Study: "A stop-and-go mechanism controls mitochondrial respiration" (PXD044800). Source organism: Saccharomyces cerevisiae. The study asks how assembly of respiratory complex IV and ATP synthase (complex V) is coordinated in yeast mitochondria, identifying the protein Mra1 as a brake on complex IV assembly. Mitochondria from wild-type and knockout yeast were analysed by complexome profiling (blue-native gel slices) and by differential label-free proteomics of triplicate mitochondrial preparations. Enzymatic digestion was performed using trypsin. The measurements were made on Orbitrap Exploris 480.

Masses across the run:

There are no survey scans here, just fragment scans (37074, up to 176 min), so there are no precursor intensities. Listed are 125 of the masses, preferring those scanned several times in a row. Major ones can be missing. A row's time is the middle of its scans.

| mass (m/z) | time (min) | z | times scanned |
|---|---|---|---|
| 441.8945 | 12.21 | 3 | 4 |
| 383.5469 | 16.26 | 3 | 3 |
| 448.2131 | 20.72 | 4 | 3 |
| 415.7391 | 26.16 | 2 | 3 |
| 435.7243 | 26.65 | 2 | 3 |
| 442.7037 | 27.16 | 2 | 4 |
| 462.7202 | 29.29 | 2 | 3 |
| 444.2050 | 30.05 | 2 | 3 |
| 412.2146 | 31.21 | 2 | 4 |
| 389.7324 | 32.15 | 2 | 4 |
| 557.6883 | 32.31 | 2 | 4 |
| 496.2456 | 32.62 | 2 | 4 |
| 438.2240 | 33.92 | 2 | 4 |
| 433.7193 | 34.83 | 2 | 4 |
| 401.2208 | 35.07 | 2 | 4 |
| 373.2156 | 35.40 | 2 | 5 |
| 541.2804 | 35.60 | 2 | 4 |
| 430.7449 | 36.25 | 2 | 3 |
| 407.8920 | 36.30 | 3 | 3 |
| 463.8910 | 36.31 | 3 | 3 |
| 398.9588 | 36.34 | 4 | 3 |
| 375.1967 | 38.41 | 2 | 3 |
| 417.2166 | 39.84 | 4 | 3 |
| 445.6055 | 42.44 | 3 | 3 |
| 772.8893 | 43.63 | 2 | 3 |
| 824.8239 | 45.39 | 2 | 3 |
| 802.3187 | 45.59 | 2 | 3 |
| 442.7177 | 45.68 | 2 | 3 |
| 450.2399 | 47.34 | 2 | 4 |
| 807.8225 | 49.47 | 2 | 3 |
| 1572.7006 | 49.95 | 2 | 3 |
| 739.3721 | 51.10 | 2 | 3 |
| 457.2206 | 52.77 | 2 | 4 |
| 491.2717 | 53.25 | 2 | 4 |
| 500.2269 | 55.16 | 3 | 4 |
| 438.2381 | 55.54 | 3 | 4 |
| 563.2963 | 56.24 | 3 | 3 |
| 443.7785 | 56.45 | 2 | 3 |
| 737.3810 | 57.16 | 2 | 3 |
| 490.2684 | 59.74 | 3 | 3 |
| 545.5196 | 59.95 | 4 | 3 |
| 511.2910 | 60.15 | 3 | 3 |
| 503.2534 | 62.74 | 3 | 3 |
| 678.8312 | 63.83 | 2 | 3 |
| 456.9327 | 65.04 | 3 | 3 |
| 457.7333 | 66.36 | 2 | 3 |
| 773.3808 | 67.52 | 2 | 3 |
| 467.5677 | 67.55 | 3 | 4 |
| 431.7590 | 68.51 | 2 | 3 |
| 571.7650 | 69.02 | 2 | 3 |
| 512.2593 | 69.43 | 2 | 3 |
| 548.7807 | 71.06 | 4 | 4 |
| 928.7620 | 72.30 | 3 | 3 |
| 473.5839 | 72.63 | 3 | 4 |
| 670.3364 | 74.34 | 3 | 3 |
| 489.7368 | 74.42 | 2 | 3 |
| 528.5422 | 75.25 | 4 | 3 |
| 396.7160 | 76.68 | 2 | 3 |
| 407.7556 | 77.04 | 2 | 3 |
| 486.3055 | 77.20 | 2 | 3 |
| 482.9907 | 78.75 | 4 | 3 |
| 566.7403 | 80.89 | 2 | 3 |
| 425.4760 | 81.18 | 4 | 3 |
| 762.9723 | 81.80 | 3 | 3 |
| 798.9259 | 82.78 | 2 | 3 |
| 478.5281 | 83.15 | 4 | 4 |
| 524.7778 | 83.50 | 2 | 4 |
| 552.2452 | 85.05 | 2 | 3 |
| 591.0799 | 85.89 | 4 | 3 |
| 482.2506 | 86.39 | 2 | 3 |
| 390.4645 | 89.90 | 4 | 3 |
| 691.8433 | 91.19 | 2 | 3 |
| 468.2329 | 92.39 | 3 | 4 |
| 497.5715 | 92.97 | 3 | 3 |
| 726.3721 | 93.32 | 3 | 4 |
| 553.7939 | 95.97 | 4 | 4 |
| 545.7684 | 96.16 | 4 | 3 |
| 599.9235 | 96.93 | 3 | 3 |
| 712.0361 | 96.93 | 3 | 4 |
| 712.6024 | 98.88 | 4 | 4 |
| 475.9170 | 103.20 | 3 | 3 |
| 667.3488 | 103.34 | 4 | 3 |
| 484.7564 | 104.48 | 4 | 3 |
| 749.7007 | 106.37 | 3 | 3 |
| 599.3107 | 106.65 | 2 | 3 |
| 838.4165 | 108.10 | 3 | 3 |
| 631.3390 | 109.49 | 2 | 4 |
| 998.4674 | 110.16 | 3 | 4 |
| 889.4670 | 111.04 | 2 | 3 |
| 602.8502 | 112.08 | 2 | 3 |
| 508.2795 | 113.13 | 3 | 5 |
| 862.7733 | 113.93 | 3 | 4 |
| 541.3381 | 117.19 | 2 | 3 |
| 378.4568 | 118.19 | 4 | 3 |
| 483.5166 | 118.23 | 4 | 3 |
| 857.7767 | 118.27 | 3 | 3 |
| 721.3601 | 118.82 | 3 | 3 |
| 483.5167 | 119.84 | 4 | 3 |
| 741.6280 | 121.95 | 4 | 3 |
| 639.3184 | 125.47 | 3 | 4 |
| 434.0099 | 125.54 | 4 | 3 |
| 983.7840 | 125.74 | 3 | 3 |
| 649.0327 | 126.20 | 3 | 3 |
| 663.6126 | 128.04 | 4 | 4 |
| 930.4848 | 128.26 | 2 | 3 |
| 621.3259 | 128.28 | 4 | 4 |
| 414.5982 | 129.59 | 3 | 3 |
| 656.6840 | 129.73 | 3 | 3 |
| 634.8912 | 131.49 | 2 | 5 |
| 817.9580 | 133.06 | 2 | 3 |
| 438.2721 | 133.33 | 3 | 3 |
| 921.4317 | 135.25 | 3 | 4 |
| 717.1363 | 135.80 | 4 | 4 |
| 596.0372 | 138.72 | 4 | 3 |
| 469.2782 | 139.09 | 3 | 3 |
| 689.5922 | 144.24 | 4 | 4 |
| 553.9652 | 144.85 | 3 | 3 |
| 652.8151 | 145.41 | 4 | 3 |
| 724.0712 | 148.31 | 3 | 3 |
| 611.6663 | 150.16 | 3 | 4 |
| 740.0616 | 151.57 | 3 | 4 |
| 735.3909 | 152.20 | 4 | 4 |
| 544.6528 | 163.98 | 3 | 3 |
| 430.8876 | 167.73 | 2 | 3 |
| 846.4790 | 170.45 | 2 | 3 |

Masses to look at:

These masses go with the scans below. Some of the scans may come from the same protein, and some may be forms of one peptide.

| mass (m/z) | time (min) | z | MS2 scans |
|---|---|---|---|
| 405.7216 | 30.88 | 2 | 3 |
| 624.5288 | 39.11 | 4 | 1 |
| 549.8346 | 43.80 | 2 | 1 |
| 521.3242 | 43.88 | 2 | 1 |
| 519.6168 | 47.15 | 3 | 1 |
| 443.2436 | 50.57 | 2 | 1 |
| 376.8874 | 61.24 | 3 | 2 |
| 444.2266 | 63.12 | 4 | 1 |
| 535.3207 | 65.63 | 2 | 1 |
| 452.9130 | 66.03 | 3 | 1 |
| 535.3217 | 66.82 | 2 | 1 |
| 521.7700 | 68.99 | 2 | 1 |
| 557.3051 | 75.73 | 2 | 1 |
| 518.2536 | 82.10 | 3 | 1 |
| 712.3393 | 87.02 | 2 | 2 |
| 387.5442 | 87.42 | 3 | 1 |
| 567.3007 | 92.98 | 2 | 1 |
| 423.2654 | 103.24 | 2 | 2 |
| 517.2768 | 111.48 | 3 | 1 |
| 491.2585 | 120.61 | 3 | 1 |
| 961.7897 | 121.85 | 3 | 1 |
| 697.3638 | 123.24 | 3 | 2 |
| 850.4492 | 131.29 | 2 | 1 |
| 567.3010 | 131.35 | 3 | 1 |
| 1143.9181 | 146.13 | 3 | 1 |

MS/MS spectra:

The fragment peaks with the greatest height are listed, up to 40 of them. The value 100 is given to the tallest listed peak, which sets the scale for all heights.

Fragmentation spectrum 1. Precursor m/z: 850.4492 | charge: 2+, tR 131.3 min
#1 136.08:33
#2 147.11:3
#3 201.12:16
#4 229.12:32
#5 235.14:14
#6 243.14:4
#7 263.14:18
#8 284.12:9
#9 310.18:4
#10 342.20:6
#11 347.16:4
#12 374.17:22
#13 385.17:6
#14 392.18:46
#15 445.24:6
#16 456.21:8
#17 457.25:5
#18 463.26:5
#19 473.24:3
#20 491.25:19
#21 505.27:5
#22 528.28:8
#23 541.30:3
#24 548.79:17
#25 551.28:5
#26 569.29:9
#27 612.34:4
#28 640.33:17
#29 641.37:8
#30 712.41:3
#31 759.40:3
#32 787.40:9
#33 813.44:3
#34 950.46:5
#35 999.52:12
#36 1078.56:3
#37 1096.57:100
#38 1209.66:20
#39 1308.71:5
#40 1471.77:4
Assignment: EVYVLPGETALAFYK
Probability correct: 0.99
From: Cytochrome c oxidase assembly protein COX11, mitochondrial (COX11, P19516)
Ion assignments: y1 147.11, y2 310.18, y3 457.25, y4 528.28, y5 641.37, y6 712.41, y7 813.44, y9 999.52, y10 1096.57, y10++ 548.79, y11 1209.66, y12 1308.71, y13 1471.77, b2 229.12, b3 392.18, b4 491.25, y10-H2O 1078.56, b3-H2O 374.17, b4-H2O 473.24, a2 201.12, a4 463.26, internal VY-CO 235.14, internal VY 263.14, internal PGE 284.12, internal PGET 385.17, internal PGETA 456.21, internal PGETAL 569.29, immonium Y 136.08

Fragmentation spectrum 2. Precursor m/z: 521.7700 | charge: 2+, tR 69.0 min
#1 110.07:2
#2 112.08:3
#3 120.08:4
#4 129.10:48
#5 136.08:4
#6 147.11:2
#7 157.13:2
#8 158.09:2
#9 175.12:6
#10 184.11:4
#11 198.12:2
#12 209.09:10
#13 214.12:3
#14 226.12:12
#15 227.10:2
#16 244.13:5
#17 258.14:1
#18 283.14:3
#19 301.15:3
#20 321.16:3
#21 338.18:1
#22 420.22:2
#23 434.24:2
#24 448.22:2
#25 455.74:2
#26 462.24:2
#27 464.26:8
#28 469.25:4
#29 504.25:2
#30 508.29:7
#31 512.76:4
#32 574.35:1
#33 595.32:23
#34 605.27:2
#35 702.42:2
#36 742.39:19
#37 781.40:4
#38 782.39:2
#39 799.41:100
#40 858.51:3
Assignment: DKGFSGLYR
Probability correct: 0.99
From: Tricarboxylate transport protein (CTP1, P38152)
Ion assignments: y1 175.12, y2 338.18, y4 508.29, y5 595.32, y6 742.39, y7 799.41, y8++ 464.26, b2 244.13, b3 301.15, b4 448.22, y1-NH3 158.09, y2-NH3 321.16, y3-NH3 434.24, y7-H2O 781.40, y7-NH3 782.39, y8-NH3++ 455.74, b2-H2O 226.12, b2-NH3 227.10, b3-H2O 283.14, a4 420.22, precursor-H2O++ 512.76, internal SGL 258.14, immonium F 120.08, immonium Y 136.08

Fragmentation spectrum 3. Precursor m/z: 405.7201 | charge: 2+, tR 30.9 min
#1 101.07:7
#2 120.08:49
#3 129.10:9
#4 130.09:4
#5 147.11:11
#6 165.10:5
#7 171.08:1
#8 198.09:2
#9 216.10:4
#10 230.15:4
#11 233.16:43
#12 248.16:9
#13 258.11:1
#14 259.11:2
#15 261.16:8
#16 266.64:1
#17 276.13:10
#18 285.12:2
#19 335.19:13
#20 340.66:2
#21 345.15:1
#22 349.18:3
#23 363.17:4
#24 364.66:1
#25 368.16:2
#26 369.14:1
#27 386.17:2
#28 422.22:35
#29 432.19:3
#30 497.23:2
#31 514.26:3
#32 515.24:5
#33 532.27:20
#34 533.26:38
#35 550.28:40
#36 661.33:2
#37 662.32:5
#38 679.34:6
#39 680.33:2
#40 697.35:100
Assignment: IFQSSTK
Probability correct: 0.99
From: Cytochrome c oxidase subunit 7, mitochondrial (COX7, P10174)
Ion assignments: y1 147.11, y2 248.16, y3 335.19, y4 422.22, y5 550.28, y6 697.35, y6++ 349.18, b2 261.16, y1-H2O 129.10, y1-NH3 130.09, y2-H2O 230.15, y5-H2O 532.27, y5-NH3 533.26, y5-H2O++ 266.64, y6-H2O 679.34, y6-NH3 680.33, y6-NH3++ 340.66, a2 233.16, internal QS-H2O 198.09, internal QS 216.10, internal FQ 276.13, internal FQS-H2O 345.15, internal FQS 363.17, immonium Q 101.07, immonium F 120.08

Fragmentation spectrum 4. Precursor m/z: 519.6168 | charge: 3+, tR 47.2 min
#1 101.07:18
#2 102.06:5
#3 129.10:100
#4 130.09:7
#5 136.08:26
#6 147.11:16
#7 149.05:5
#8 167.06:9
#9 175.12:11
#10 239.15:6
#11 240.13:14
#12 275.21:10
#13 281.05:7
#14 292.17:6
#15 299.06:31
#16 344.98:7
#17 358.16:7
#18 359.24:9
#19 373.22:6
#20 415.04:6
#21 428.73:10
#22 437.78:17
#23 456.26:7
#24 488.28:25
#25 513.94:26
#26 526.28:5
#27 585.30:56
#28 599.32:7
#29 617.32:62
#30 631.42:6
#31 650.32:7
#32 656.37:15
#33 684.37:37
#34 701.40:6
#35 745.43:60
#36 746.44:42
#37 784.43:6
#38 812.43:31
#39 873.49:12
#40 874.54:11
Assignment: VRAEEVQKEELAR
Probability correct: 0.99
From: Assembly factor CBP4 (CBP4, P37267)
Ion assignments: y1 175.12, y3 359.24, y4 488.28, y5 617.32, y6 745.43, y6++ 373.22, y7 873.49, b4 456.26, b5 585.30, b6 684.37, b7 812.43, y5-H2O 599.32, y7-NH3++ 428.73, b2-NH3 239.15, b9-H2O++ 526.28, a6 656.37, a7 784.43, precursor-NH3+++ 513.94, internal EEV 358.16, immonium Q 101.07, immonium E 102.06

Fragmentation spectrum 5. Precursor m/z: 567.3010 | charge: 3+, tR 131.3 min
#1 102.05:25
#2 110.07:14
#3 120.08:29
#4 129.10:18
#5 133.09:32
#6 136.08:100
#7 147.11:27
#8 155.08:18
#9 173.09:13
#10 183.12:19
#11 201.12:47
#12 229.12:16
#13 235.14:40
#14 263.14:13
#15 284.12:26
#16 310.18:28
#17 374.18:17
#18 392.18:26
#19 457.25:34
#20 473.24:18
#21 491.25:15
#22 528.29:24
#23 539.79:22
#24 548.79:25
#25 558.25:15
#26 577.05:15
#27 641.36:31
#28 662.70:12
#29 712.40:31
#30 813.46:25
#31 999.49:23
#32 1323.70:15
Same neutral mass as scan 1, in a different charge state and at about the same time. Recurring here: that scan's y1, y2, y3, y4, y5, y6, y7 and y10++.
Assignment: EVYVLPGETALAFYK
Probability correct: 0.99
From: Cytochrome c oxidase assembly protein COX11, mitochondrial (COX11, P19516)
Ion assignments: y1 147.11, y2 310.18, y3 457.25, y4 528.29, y5 641.36, y6 712.40, y7 813.46, y10++ 548.79, b2 229.12, b3 392.18, b4 491.25, y1-H2O 129.10, y10-H2O++ 539.79, b3-H2O 374.18, b4-H2O 473.24, a1 102.05, a2 201.12, internal PG 155.08, internal TA 173.09, internal VY-CO 235.14, internal VY 263.14, internal PGE 284.12, immonium F 120.08, immonium Y 136.08

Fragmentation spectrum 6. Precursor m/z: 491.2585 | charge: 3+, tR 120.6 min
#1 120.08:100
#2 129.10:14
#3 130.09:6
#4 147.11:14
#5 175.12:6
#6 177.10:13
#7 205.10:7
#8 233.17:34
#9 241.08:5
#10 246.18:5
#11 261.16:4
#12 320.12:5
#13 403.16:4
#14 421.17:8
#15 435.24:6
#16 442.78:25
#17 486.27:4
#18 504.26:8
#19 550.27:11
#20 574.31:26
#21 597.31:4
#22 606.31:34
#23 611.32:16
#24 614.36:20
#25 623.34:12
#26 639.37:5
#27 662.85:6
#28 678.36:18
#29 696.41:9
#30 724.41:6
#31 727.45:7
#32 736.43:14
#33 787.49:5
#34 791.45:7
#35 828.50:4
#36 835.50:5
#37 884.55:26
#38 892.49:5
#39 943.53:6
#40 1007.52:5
Assignment: FLGFDTIKDM[+15.9949]LR
Probability correct: 0.99
From: Tricarboxylate transport protein (CTP1, P38152)
Ion assignments: y1 175.12, y3 435.24, y4 550.27, y5 678.36, y6 791.45, y7 892.49, y8 1007.52, y8++ 504.26, y10++ 606.31, y11++ 662.85, b2 261.16, y4-CH4SO 486.27, y5-CH4SO 614.36, y6-CH4SO 727.45, y8-CH4SO 943.53, y10-CH4SO++ 574.31, y10-H2O++ 597.31, a2 233.17, internal GF-CO 177.10, internal GF 205.10, internal GFD 320.12, internal GFDT 421.17, immonium F 120.08

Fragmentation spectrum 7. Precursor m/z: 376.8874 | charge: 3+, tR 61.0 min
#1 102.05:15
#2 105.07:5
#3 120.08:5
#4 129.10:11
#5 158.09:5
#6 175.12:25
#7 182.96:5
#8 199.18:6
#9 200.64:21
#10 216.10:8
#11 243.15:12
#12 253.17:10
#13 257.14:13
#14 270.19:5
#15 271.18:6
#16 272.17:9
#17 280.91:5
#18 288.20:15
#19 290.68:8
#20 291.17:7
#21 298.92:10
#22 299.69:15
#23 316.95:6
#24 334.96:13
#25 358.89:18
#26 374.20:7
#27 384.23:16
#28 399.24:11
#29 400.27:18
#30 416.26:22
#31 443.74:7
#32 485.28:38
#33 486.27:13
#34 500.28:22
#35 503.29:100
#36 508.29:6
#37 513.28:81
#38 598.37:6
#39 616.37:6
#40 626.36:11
Assignment: IRNELSQLR
Probability correct: 0.99
From: Assembly factor CBP4 (CBP4, P37267)
Ion assignments: y1 175.12, y2 288.20, y3 416.26, y4 503.29, y5 616.37, y8++ 508.29, b2 270.19, b3 384.23, b4 513.28, b4++ 257.14, b5 626.36, y1-NH3 158.09, y2-NH3 271.18, y3-NH3 399.24, y4-H2O 485.28, y4-H2O++ 243.15, y5-H2O 598.37, y5-H2O++ 299.69, b2-NH3 253.17, internal SQ 216.10, immonium E 102.05

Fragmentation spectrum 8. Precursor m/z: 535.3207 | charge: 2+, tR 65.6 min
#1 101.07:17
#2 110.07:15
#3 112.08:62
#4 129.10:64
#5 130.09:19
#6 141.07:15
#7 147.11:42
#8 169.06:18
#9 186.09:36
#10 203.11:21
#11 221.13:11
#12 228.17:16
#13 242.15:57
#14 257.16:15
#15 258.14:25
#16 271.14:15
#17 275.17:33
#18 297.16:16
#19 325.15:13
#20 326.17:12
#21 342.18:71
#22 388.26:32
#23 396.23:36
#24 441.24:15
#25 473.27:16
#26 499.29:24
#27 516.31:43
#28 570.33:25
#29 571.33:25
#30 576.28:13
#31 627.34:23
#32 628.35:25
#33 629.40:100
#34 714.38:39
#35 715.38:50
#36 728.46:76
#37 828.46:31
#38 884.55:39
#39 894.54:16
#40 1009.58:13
Assignment: ANK[+27.9949]VIQLQK
Probability correct: 0.90
From: Cytochrome c oxidase subunit 7, mitochondrial (COX7, P10174)
Ion assignments: y1 147.11, y2 275.17, y3 388.26, y4 516.31, y5 629.40, y6 728.46, y7 884.55, b2 186.09, b3 342.18, b4 441.24, b4++ 221.13, y1-H2O 129.10, y1-NH3 130.09, y2-H2O 257.16, y2-NH3 258.14, y4-NH3 499.29, b2-NH3 169.06, b3-NH3 325.15, internal IQ 242.15, internal NK[+27.9949] 271.14, immonium Q 101.07

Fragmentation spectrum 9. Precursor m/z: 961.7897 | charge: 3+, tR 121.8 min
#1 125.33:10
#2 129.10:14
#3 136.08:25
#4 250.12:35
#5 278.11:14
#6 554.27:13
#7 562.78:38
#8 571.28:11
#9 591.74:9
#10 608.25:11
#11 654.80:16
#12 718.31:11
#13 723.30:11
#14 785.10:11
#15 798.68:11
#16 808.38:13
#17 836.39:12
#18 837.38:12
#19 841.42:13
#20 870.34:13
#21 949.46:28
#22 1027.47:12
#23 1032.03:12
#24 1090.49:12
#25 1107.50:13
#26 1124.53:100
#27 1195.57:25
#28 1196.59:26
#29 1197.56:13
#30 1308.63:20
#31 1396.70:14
Assignment: NYSDKDIIGM[+15.9949]ATYSIAPGEAAQYFNK
Probability correct: 0.90
From: Cytochrome c oxidase assembly protein COX11, mitochondrial (COX11, P19516)
Ion assignments: y4 571.28, y7 841.42, y9 1027.47, y10 1124.53, y10++ 562.78, y11 1195.57, b2 278.11, b6 723.30, b7 836.39, b8 949.46, y1-H2O 129.10, y4-NH3 554.27, y10-NH3 1107.50, b12-NH3++ 654.80, a2 250.12, a7 808.38, immonium Y 136.08, y11 isotope 1196.59

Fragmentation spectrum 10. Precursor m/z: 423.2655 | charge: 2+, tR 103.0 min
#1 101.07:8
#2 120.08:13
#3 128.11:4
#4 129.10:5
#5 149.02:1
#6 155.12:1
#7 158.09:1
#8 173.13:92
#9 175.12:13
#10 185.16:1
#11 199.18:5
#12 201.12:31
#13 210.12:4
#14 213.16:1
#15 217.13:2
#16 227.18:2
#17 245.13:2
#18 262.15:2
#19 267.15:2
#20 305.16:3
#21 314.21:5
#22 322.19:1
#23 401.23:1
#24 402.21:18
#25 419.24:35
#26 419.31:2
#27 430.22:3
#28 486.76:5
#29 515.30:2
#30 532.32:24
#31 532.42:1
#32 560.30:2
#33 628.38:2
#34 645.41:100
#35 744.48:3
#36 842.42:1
Assignment: TVLLPFR
Probability correct: 0.99
From: Sideroflexin FSF1 (FSF1, Q12029)
Ion assignments: y1 175.12, y2 322.19, y3 419.24, y4 532.32, y5 645.41, y6 744.48, b2 201.12, b3 314.21, y1-NH3 158.09, y2-NH3 305.16, y3-H2O 401.23, y3-NH3 402.21, y4-NH3 515.30, y5-NH3 628.38, a2 173.13, internal VL-CO 185.16, internal LL-CO 199.18, internal VL 213.16, internal PF-CO 217.13, internal LL 227.18, internal PF 245.13, immonium F 120.08

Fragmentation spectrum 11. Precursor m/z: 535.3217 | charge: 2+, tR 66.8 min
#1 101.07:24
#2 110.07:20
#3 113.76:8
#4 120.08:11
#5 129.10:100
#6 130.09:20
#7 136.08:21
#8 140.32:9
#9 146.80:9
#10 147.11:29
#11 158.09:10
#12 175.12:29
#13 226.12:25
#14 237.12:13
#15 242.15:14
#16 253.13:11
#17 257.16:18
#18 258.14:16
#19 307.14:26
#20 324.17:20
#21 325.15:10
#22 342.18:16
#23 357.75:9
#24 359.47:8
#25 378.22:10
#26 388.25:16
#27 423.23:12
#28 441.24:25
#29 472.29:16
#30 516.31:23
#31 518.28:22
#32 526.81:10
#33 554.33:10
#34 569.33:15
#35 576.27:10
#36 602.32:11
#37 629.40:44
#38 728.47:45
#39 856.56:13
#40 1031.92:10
The same precursor as scan 8. A modification may sit on another residue here, which would move the fragments between the two sites. Shared peaks include scan 8's b3, b4, y1, y3, y4, y5 and y6.
Assignment: [+27.9949]-ANKVIQLQK
Probability correct: 0.90
From: Cytochrome c oxidase subunit 7, mitochondrial (COX7, P10174)
Ion assignments: y1 147.11, y3 388.25, y4 516.31, y5 629.40, y6 728.47, y7 856.56, b3 342.18, b4 441.24, b5 554.33, y1-H2O 129.10, y1-NH3 130.09, y2-H2O 257.16, y2-NH3 258.14, b3-H2O 324.17, b3-NH3 325.15, b4-H2O 423.23, precursor-NH3++ 526.81, internal IQ 242.15, immonium Q 101.07

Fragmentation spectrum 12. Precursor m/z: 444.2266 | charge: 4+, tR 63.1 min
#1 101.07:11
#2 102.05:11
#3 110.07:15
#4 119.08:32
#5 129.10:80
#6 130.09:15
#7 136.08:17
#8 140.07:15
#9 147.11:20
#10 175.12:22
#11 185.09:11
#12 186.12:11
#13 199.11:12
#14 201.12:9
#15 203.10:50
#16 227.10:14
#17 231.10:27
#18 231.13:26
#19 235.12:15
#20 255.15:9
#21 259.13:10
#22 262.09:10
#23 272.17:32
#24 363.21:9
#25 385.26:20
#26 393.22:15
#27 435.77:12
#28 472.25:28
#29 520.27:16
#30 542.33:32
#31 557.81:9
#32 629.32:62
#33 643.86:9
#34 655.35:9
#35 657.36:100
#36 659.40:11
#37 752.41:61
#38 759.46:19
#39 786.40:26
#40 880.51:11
Assignment: TC[+57.0215]PETAPHKPYVAFR
Probability correct: 0.90
From: Ferrochelatase, mitochondrial (HEM15, P16622)
Ion assignments: y1 175.12, y3 393.22, y5 655.35, y6 752.41, y7 880.51, y9++ 557.81, y11++ 643.86, b2 262.09, immonium E 102.05, immonium H 110.07, immonium Y 136.08

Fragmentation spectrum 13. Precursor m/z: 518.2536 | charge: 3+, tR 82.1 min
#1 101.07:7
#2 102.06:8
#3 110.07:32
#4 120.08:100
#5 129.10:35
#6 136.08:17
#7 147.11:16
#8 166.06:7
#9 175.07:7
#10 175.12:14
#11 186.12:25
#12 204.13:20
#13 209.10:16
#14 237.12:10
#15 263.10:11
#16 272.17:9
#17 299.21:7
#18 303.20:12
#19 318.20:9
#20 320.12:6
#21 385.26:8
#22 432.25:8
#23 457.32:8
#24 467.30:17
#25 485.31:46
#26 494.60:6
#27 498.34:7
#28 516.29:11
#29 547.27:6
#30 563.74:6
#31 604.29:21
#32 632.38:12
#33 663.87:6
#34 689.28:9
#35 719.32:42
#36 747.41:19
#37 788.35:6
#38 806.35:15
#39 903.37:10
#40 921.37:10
Assignment: KGISVFDSN[+0.9840]GDEVGK
Probability correct: 0.99
From: Sideroflexin FSF1 (FSF1, Q12029)
Ion assignments: y1 147.11, y2 204.13, y3 303.20, y4 432.25, y5 547.27, y6 604.29, y7 719.32, y8 806.35, y9 921.37, b2 186.12, b3 299.21, b5 485.31, b6 632.38, b7 747.41, y1-H2O 129.10, y8-H2O 788.35, y9-H2O 903.37, b5-H2O 467.30, a5 457.32, internal FD 263.10, immonium E 102.06, immonium F 120.08

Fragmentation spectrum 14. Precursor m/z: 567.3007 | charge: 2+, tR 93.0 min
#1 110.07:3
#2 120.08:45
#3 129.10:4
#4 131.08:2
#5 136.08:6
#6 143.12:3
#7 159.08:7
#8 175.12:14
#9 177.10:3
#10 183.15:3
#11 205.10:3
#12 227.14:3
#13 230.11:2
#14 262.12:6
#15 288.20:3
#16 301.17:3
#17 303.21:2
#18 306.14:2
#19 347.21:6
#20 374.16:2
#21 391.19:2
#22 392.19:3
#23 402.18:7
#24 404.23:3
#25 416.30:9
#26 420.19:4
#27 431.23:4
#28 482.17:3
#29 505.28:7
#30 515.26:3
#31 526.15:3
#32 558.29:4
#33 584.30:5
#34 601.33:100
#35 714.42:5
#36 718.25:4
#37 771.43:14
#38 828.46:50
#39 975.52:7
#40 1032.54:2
Assignment: TGFGGIPITDR
Probability correct: 0.99
From: Cytochrome c oxidase assembly protein COX11, mitochondrial (COX11, P19516)
Ion assignments: y1 175.12, y3 391.19, y5 601.33, y5++ 301.17, y6 714.42, y7 771.43, y8 828.46, y9 975.52, y10 1032.54, b2 159.08, b3 306.14, b5 420.19, y3-NH3 374.16, y5-NH3 584.30, b5-H2O 402.18, b6-H2O 515.26, a2 131.08, precursor-H2O++ 558.29, internal GF-CO 177.10, internal GF 205.10, internal GFG 262.12, immonium F 120.08

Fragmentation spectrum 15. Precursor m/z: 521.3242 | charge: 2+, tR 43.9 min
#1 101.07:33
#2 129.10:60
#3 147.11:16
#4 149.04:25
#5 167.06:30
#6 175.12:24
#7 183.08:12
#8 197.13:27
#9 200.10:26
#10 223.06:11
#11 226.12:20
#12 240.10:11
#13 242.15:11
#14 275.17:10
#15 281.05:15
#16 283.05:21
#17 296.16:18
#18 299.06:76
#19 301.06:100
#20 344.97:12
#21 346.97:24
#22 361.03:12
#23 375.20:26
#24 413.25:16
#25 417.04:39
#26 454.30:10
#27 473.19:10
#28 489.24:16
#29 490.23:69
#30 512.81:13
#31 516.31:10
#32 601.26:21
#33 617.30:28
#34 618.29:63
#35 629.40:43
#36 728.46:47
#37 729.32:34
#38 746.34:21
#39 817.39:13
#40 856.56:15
Compared with scan 8, the neutral mass is about 27.99 Da lighter. Shared peaks include scan 8's y1, y2, y4, y5 and y6. Moved by the same mass: that scan's b4 to 413.25, y7 to 856.56.
Assignment: ANKVIQLQK
Probability correct: 0.99
From: Cytochrome c oxidase subunit 7, mitochondrial (COX7, P10174)
Ion assignments: y1 147.11, y2 275.17, y4 516.31, y5 629.40, y6 728.46, y7 856.56, b4 413.25, y1-H2O 129.10, precursor-NH3++ 512.81, immonium Q 101.07

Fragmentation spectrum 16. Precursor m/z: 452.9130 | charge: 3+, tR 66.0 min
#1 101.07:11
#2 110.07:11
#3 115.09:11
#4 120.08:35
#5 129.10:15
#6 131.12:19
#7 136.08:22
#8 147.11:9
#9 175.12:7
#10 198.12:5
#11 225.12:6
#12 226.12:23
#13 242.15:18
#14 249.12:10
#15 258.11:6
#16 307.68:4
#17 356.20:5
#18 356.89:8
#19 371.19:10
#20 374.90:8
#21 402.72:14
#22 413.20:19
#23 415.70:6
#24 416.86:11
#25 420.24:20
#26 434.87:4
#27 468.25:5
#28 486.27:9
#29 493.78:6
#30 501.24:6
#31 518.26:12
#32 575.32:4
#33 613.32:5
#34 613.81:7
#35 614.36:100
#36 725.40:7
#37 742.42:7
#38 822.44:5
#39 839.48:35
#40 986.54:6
Assignment: LQEFPQPVRDK
Probability correct: 0.99
From: Ferrochelatase, mitochondrial (HEM15, P16622)
Ion assignments: y1 147.11, y5 614.36, y5++ 307.68, y6 742.42, y7 839.48, y7++ 420.24, y8 986.54, y8++ 493.78, b2 242.15, b3 371.19, b4 518.26, y1-H2O 129.10, y7-NH3 822.44, y10-H2O++ 613.32, y10-NH3++ 613.81, b2-NH3 225.12, b4-NH3 501.24, internal PQ-CO 198.12, internal PQ 226.12, internal QE 258.11, immonium Q 101.07, immonium F 120.08

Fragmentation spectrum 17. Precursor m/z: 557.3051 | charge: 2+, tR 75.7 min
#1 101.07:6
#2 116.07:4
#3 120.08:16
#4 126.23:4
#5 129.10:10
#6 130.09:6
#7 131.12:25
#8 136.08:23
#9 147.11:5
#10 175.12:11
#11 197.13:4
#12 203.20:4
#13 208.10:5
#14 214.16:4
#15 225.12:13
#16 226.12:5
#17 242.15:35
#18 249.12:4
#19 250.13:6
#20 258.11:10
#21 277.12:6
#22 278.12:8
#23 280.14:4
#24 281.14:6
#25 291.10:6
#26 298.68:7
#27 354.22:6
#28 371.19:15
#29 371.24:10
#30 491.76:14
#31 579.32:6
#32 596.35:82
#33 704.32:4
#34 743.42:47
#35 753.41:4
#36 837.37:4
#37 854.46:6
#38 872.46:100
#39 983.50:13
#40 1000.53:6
Against scan 16, this peptide measures about 243.12 Da lighter. Shared peaks include that scan's b2 and b3. Moved by the same mass, divided by the ion's charge: that scan's y5 to 371.24 (y3 here), y7 to 596.35 (y5 here), y7++ to 298.68 (y5++ here), y8 to 743.42 (y6 here).
Assignment: LQEFPQPVR
Probability correct: 0.99
From: Ferrochelatase, mitochondrial (HEM15, P16622)
Ion assignments: y1 175.12, y3 371.24, y5 596.35, y5++ 298.68, y6 743.42, y7 872.46, y8 1000.53, b2 242.15, b3 371.19, y3-NH3 354.22, y5-NH3 579.32, y7-H2O 854.46, y8-NH3 983.50, y8-H2O++ 491.76, b2-NH3 225.12, a2 214.16, internal PV 197.13, internal EF-CO 249.12, internal QE 258.11, internal EF 277.12, immonium Q 101.07, immonium F 120.08

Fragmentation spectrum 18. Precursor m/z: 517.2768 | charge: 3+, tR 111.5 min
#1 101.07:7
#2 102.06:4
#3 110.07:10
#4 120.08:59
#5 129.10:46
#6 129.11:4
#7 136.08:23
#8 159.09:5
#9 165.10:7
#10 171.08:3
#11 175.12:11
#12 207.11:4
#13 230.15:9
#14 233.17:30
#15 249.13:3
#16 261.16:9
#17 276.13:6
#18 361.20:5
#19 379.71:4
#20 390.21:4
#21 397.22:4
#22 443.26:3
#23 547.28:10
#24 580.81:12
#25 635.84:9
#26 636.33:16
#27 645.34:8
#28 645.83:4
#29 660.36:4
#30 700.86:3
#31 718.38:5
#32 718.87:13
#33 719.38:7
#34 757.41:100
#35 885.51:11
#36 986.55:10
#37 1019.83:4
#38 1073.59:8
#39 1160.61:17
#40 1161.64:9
Assignment: IFQ[+0.9840]SSTKPLWWR
Probability correct: 0.99
From: Cytochrome c oxidase subunit 7, mitochondrial (COX7, P10174)
Ion assignments: y1 175.12, y2 361.20, y3 547.28, y4 660.36, y5 757.41, y6 885.51, y6++ 443.26, y7 986.55, y8 1073.59, y9 1160.61, y9++ 580.81, y10++ 645.34, y11++ 718.87, b2 261.16, b3 390.21, y10-H2O++ 636.33, a2 233.17, internal TK 230.15, internal PLW 397.22, immonium F 120.08, immonium R 129.11, immonium W 159.09

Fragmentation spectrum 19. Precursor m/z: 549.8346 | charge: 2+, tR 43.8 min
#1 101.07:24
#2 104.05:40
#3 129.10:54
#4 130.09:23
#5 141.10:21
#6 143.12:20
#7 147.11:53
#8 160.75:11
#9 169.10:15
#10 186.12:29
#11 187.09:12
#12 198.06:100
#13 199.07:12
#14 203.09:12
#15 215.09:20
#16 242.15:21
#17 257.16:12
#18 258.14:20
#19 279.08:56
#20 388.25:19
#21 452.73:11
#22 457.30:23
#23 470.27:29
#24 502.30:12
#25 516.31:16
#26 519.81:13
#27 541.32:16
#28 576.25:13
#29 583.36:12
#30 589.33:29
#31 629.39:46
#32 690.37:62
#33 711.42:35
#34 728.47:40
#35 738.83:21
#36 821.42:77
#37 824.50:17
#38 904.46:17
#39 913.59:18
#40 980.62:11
Relative to scan 15, the neutral mass is about 57.02 Da heavier. Recurring here: scan 15's y1, y4, y5 and y6. Shifted by that mass: that scan's b4 to 470.27, y7 to 913.59.
Assignment: ANK[+57.0215]VIQLQK
Probability correct: 0.90
From: Cytochrome c oxidase subunit 7, mitochondrial (COX7, P10174)
Ion assignments: y1 147.11, y3 388.25, y4 516.31, y5 629.39, y6 728.47, y7 913.59, y7++ 457.30, b4 470.27, b5 583.36, b6 711.42, b7 824.50, y1-H2O 129.10, y1-NH3 130.09, y2-H2O 257.16, y2-NH3 258.14, precursor-NH3++ 541.32, immonium Q 101.07

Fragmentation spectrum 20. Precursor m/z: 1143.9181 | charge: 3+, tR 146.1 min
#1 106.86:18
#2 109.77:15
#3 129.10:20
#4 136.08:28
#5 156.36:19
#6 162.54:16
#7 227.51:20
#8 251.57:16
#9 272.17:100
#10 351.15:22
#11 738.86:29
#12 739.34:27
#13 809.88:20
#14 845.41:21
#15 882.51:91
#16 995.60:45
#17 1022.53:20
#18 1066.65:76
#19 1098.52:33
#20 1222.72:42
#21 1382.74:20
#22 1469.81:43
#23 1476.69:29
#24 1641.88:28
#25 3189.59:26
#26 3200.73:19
Assignment: SHPM[+15.9949]STSQLLTNYAAAVTASC[+57.0215]GVALGLNNLVPR
Probability correct: 0.90
From: Sideroflexin FSF1 (FSF1, Q12029)
Ion assignments: y2 272.17, y8 882.51, y9 995.60, y10 1066.65, y12 1222.72, y13 1382.74, y14 1469.81, y16 1641.88, b10 1098.52, b13 1476.69, b13++ 738.86, b15++ 809.88, b16++ 845.41, immonium Y 136.08

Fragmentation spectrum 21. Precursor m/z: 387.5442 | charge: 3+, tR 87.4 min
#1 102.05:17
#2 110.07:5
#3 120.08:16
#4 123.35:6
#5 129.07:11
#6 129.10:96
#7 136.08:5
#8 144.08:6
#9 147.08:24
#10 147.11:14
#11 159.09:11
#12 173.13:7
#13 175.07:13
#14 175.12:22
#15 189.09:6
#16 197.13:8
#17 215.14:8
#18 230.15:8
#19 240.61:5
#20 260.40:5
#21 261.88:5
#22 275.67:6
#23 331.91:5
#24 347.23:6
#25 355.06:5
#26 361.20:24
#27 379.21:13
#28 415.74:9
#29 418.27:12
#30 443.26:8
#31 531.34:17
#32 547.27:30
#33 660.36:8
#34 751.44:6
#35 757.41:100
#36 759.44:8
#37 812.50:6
Relative to scan 18, the neutral mass is about 389.20 Da lighter. Recurring here: scan 18's y1, y2, y3, y4, y5 and y6++.
Assignment: SSTKPLWWR
Probability correct: 0.99
From: Cytochrome c oxidase subunit 7, mitochondrial (COX7, P10174)
Ion assignments: y1 175.12, y2 361.20, y3 547.27, y4 660.36, y5 757.41, y5++ 379.21, y6++ 443.26, b2 175.07, a2 147.08, internal ST 189.09, internal TK 230.15, immonium W 159.09

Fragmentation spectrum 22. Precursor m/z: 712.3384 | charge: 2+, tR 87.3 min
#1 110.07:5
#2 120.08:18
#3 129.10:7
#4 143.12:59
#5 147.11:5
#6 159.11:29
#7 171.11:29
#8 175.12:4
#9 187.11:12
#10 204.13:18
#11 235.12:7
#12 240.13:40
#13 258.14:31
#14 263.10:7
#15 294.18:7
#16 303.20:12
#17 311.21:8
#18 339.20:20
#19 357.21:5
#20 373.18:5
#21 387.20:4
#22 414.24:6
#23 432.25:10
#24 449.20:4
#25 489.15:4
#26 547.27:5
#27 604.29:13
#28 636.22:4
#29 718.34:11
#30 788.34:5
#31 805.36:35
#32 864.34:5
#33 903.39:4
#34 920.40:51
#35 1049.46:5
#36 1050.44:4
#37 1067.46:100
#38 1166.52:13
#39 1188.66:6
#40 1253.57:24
Against scan 13, this peptide measures about 129.08 Da lighter. Recurring here: that scan's y1, y2, y3, y4, y5 and y6.
Assignment: GISVFDSNGDEVGK
Probability correct: 0.99
From: Sideroflexin FSF1 (FSF1, Q12029)
Ion assignments: y1 147.11, y2 204.13, y3 303.20, y4 432.25, y5 547.27, y6 604.29, y7 718.34, y8 805.36, y9 920.40, y10 1067.46, y12 1253.57, b2 171.11, b3 258.14, b4 357.21, y1-H2O 129.10, y2-NH3 187.11, y4-H2O 414.24, y8-NH3 788.34, y10-H2O 1049.46, y10-NH3 1050.44, b3-H2O 240.13, b4-H2O 339.20, a2 143.12, internal FD 263.10, internal SVFD 449.20, immonium F 120.08

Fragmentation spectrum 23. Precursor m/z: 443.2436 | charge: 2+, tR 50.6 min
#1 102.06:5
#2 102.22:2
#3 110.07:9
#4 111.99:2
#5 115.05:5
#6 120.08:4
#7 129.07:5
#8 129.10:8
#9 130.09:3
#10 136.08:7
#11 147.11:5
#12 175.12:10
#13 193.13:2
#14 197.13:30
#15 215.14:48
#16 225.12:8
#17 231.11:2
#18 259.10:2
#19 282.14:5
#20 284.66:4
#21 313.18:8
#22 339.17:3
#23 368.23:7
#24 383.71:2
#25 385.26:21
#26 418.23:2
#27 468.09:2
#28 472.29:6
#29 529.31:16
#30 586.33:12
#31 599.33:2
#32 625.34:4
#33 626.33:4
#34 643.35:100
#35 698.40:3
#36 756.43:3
Assignment: EIGGGSPIR
Probability correct: 0.99
From: Ferrochelatase, mitochondrial (HEM15, P16622)
Ion assignments: y1 175.12, y3 385.26, y4 472.29, y5 529.31, y6 586.33, y7 643.35, y8 756.43, y3-NH3 368.23, y6-H2O++ 284.66, y7-H2O 625.34, y7-NH3 626.33, y7-H2O++ 313.18, b2-H2O 225.12, b3-H2O 282.14, b4-H2O 339.17, a1 102.06, a2 215.14, internal GG 115.05, internal GGGS 259.10

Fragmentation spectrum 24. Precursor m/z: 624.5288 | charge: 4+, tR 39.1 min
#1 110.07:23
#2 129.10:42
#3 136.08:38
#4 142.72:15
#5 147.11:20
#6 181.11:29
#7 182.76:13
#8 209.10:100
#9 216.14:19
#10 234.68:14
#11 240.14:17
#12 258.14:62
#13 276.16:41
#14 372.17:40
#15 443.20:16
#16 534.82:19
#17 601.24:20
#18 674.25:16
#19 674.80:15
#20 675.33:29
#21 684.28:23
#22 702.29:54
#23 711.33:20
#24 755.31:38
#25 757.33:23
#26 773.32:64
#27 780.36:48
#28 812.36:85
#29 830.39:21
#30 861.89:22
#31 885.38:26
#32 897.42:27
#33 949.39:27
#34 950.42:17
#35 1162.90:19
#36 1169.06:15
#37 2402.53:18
Assignment: AHYGDGTAVSDSKKEPEM[+15.9949]NADEK
Probability correct: 0.90
From: Cytochrome c oxidase assembly protein COX11, mitochondrial (COX11, P19516)
Ion assignments: y1 147.11, y2 276.16, y8 949.39, y12++ 711.33, y14++ 812.36, y15++ 861.89, y16++ 897.42, b2 209.10, b3 372.17, b6 601.24, b7 702.29, b8 773.32, y1-H2O 129.10, y2-H2O 258.14, y14-CH4SO++ 780.36, b7-H2O 684.28, b8-H2O 755.31, a2 181.11, internal SK 216.14, internal PEM[+15.9949]NAD 674.25, immonium H 110.07, immonium Y 136.08

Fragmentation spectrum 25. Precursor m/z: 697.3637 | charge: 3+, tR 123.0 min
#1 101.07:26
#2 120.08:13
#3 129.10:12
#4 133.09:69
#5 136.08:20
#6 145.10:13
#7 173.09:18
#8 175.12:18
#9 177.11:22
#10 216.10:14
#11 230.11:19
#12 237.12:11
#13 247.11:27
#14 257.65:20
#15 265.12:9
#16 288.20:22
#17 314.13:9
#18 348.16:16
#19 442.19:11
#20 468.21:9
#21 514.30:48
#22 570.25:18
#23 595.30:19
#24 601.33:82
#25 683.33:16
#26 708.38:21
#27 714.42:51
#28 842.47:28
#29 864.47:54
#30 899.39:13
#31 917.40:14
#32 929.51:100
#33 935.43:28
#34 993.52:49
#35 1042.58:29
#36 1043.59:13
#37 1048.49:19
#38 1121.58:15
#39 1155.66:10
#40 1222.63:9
Assignment: YTTPTDQQLISQLSPELR
Probability correct: 0.99
From: Assembly factor CBP4 (CBP4, P37267)
Ion assignments: y1 175.12, y2 288.20, y4 514.30, y4++ 257.65, y5 601.33, y6 714.42, y7 842.47, y8 929.51, y9 1042.58, y10 1155.66, b2 265.12, b9 1048.49, b2-H2O 247.11, b3-H2O 348.16, b8-H2O 917.40, a2 237.12, internal SQ 216.10, internal PTD 314.13, internal PTDQ 442.19, internal PTDQQ 570.25, internal PTDQQL 683.33, immonium Q 101.07, immonium Y 136.08

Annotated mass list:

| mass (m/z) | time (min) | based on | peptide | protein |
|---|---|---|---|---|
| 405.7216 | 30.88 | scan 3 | IFQSSTK | COX7 |
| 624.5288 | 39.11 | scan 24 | AHYGDGTAVSDSKKEPEM[+15.9949]NADEK | COX11 |
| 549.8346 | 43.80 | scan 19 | ANK[+57.0215]VIQLQK | COX7 |
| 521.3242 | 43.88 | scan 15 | ANKVIQLQK | COX7 |
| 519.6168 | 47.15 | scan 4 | VRAEEVQKEELAR | CBP4 |
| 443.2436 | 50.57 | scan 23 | EIGGGSPIR | HEM15 |
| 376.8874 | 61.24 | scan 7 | IRNELSQLR | CBP4 |
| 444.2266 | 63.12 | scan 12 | TC[+57.0215]PETAPHKPYVAFR | HEM15 |
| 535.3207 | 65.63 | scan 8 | ANK[+27.9949]VIQLQK | COX7 |
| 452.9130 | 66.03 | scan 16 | LQEFPQPVRDK | HEM15 |
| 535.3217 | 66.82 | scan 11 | [+27.9949]-ANKVIQLQK | COX7 |
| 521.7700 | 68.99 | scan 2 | DKGFSGLYR | CTP1 |
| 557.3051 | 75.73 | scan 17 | LQEFPQPVR | HEM15 |
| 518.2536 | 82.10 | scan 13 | KGISVFDSN[+0.9840]GDEVGK | FSF1 |
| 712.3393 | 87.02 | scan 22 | GISVFDSNGDEVGK | FSF1 |
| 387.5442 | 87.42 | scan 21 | SSTKPLWWR | COX7 |
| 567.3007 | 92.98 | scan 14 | TGFGGIPITDR | COX11 |
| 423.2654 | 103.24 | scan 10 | TVLLPFR | FSF1 |
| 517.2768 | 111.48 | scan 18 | IFQ[+0.9840]SSTKPLWWR | COX7 |
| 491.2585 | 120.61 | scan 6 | FLGFDTIKDM[+15.9949]LR | CTP1 |
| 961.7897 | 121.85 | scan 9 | NYSDKDIIGM[+15.9949]ATYSIAPGEAAQYFNK | COX11 |
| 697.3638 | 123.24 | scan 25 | YTTPTDQQLISQLSPELR | CBP4 |
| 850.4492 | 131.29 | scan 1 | EVYVLPGETALAFYK | COX11 |
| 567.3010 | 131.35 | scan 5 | EVYVLPGETALAFYK | COX11 |
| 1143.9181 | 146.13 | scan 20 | SHPM[+15.9949]STSQLLTNYAAAVTASC[+57.0215]GVALGLNNLVPR | FSF1 |

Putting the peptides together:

- Scans 1, 5, 9, 14 and 24: 4 peptides of Cytochrome c oxidase assembly protein COX11, mitochondrial (COX11, P19516). These scans cover residues 114-124, 163-177, 180-205 and 255-277 of its 300 residues.
- Scans 2 and 6: 2 peptides of Tricarboxylate transport protein (CTP1, P38152). These scans cover residues 88-99 and 165-173 of its 299 residues.
- Scans 3, 8, 11, 15, 18, 19 and 21: 4 peptides of Cytochrome c oxidase subunit 7, mitochondrial (COX7, P10174). These scans cover residues 2-22 of its 60 residues.
- Scans 4, 7 and 25: 3 peptides of Assembly factor CBP4 (CBP4, P37267). These scans cover residues 29-46 and 103-124 of its 147 residues.
- Scans 10, 13, 20 and 22: 4 peptides of Sideroflexin FSF1 (FSF1, Q12029). These scans cover residues 84-90, 137-169 and 208-222 of its 327 residues.
- Scans 12, 16, 17 and 23: 4 peptides of Ferrochelatase, mitochondrial (HEM15, P16622). These scans cover residues 97-105, 122-136 and 217-227 of its 393 residues.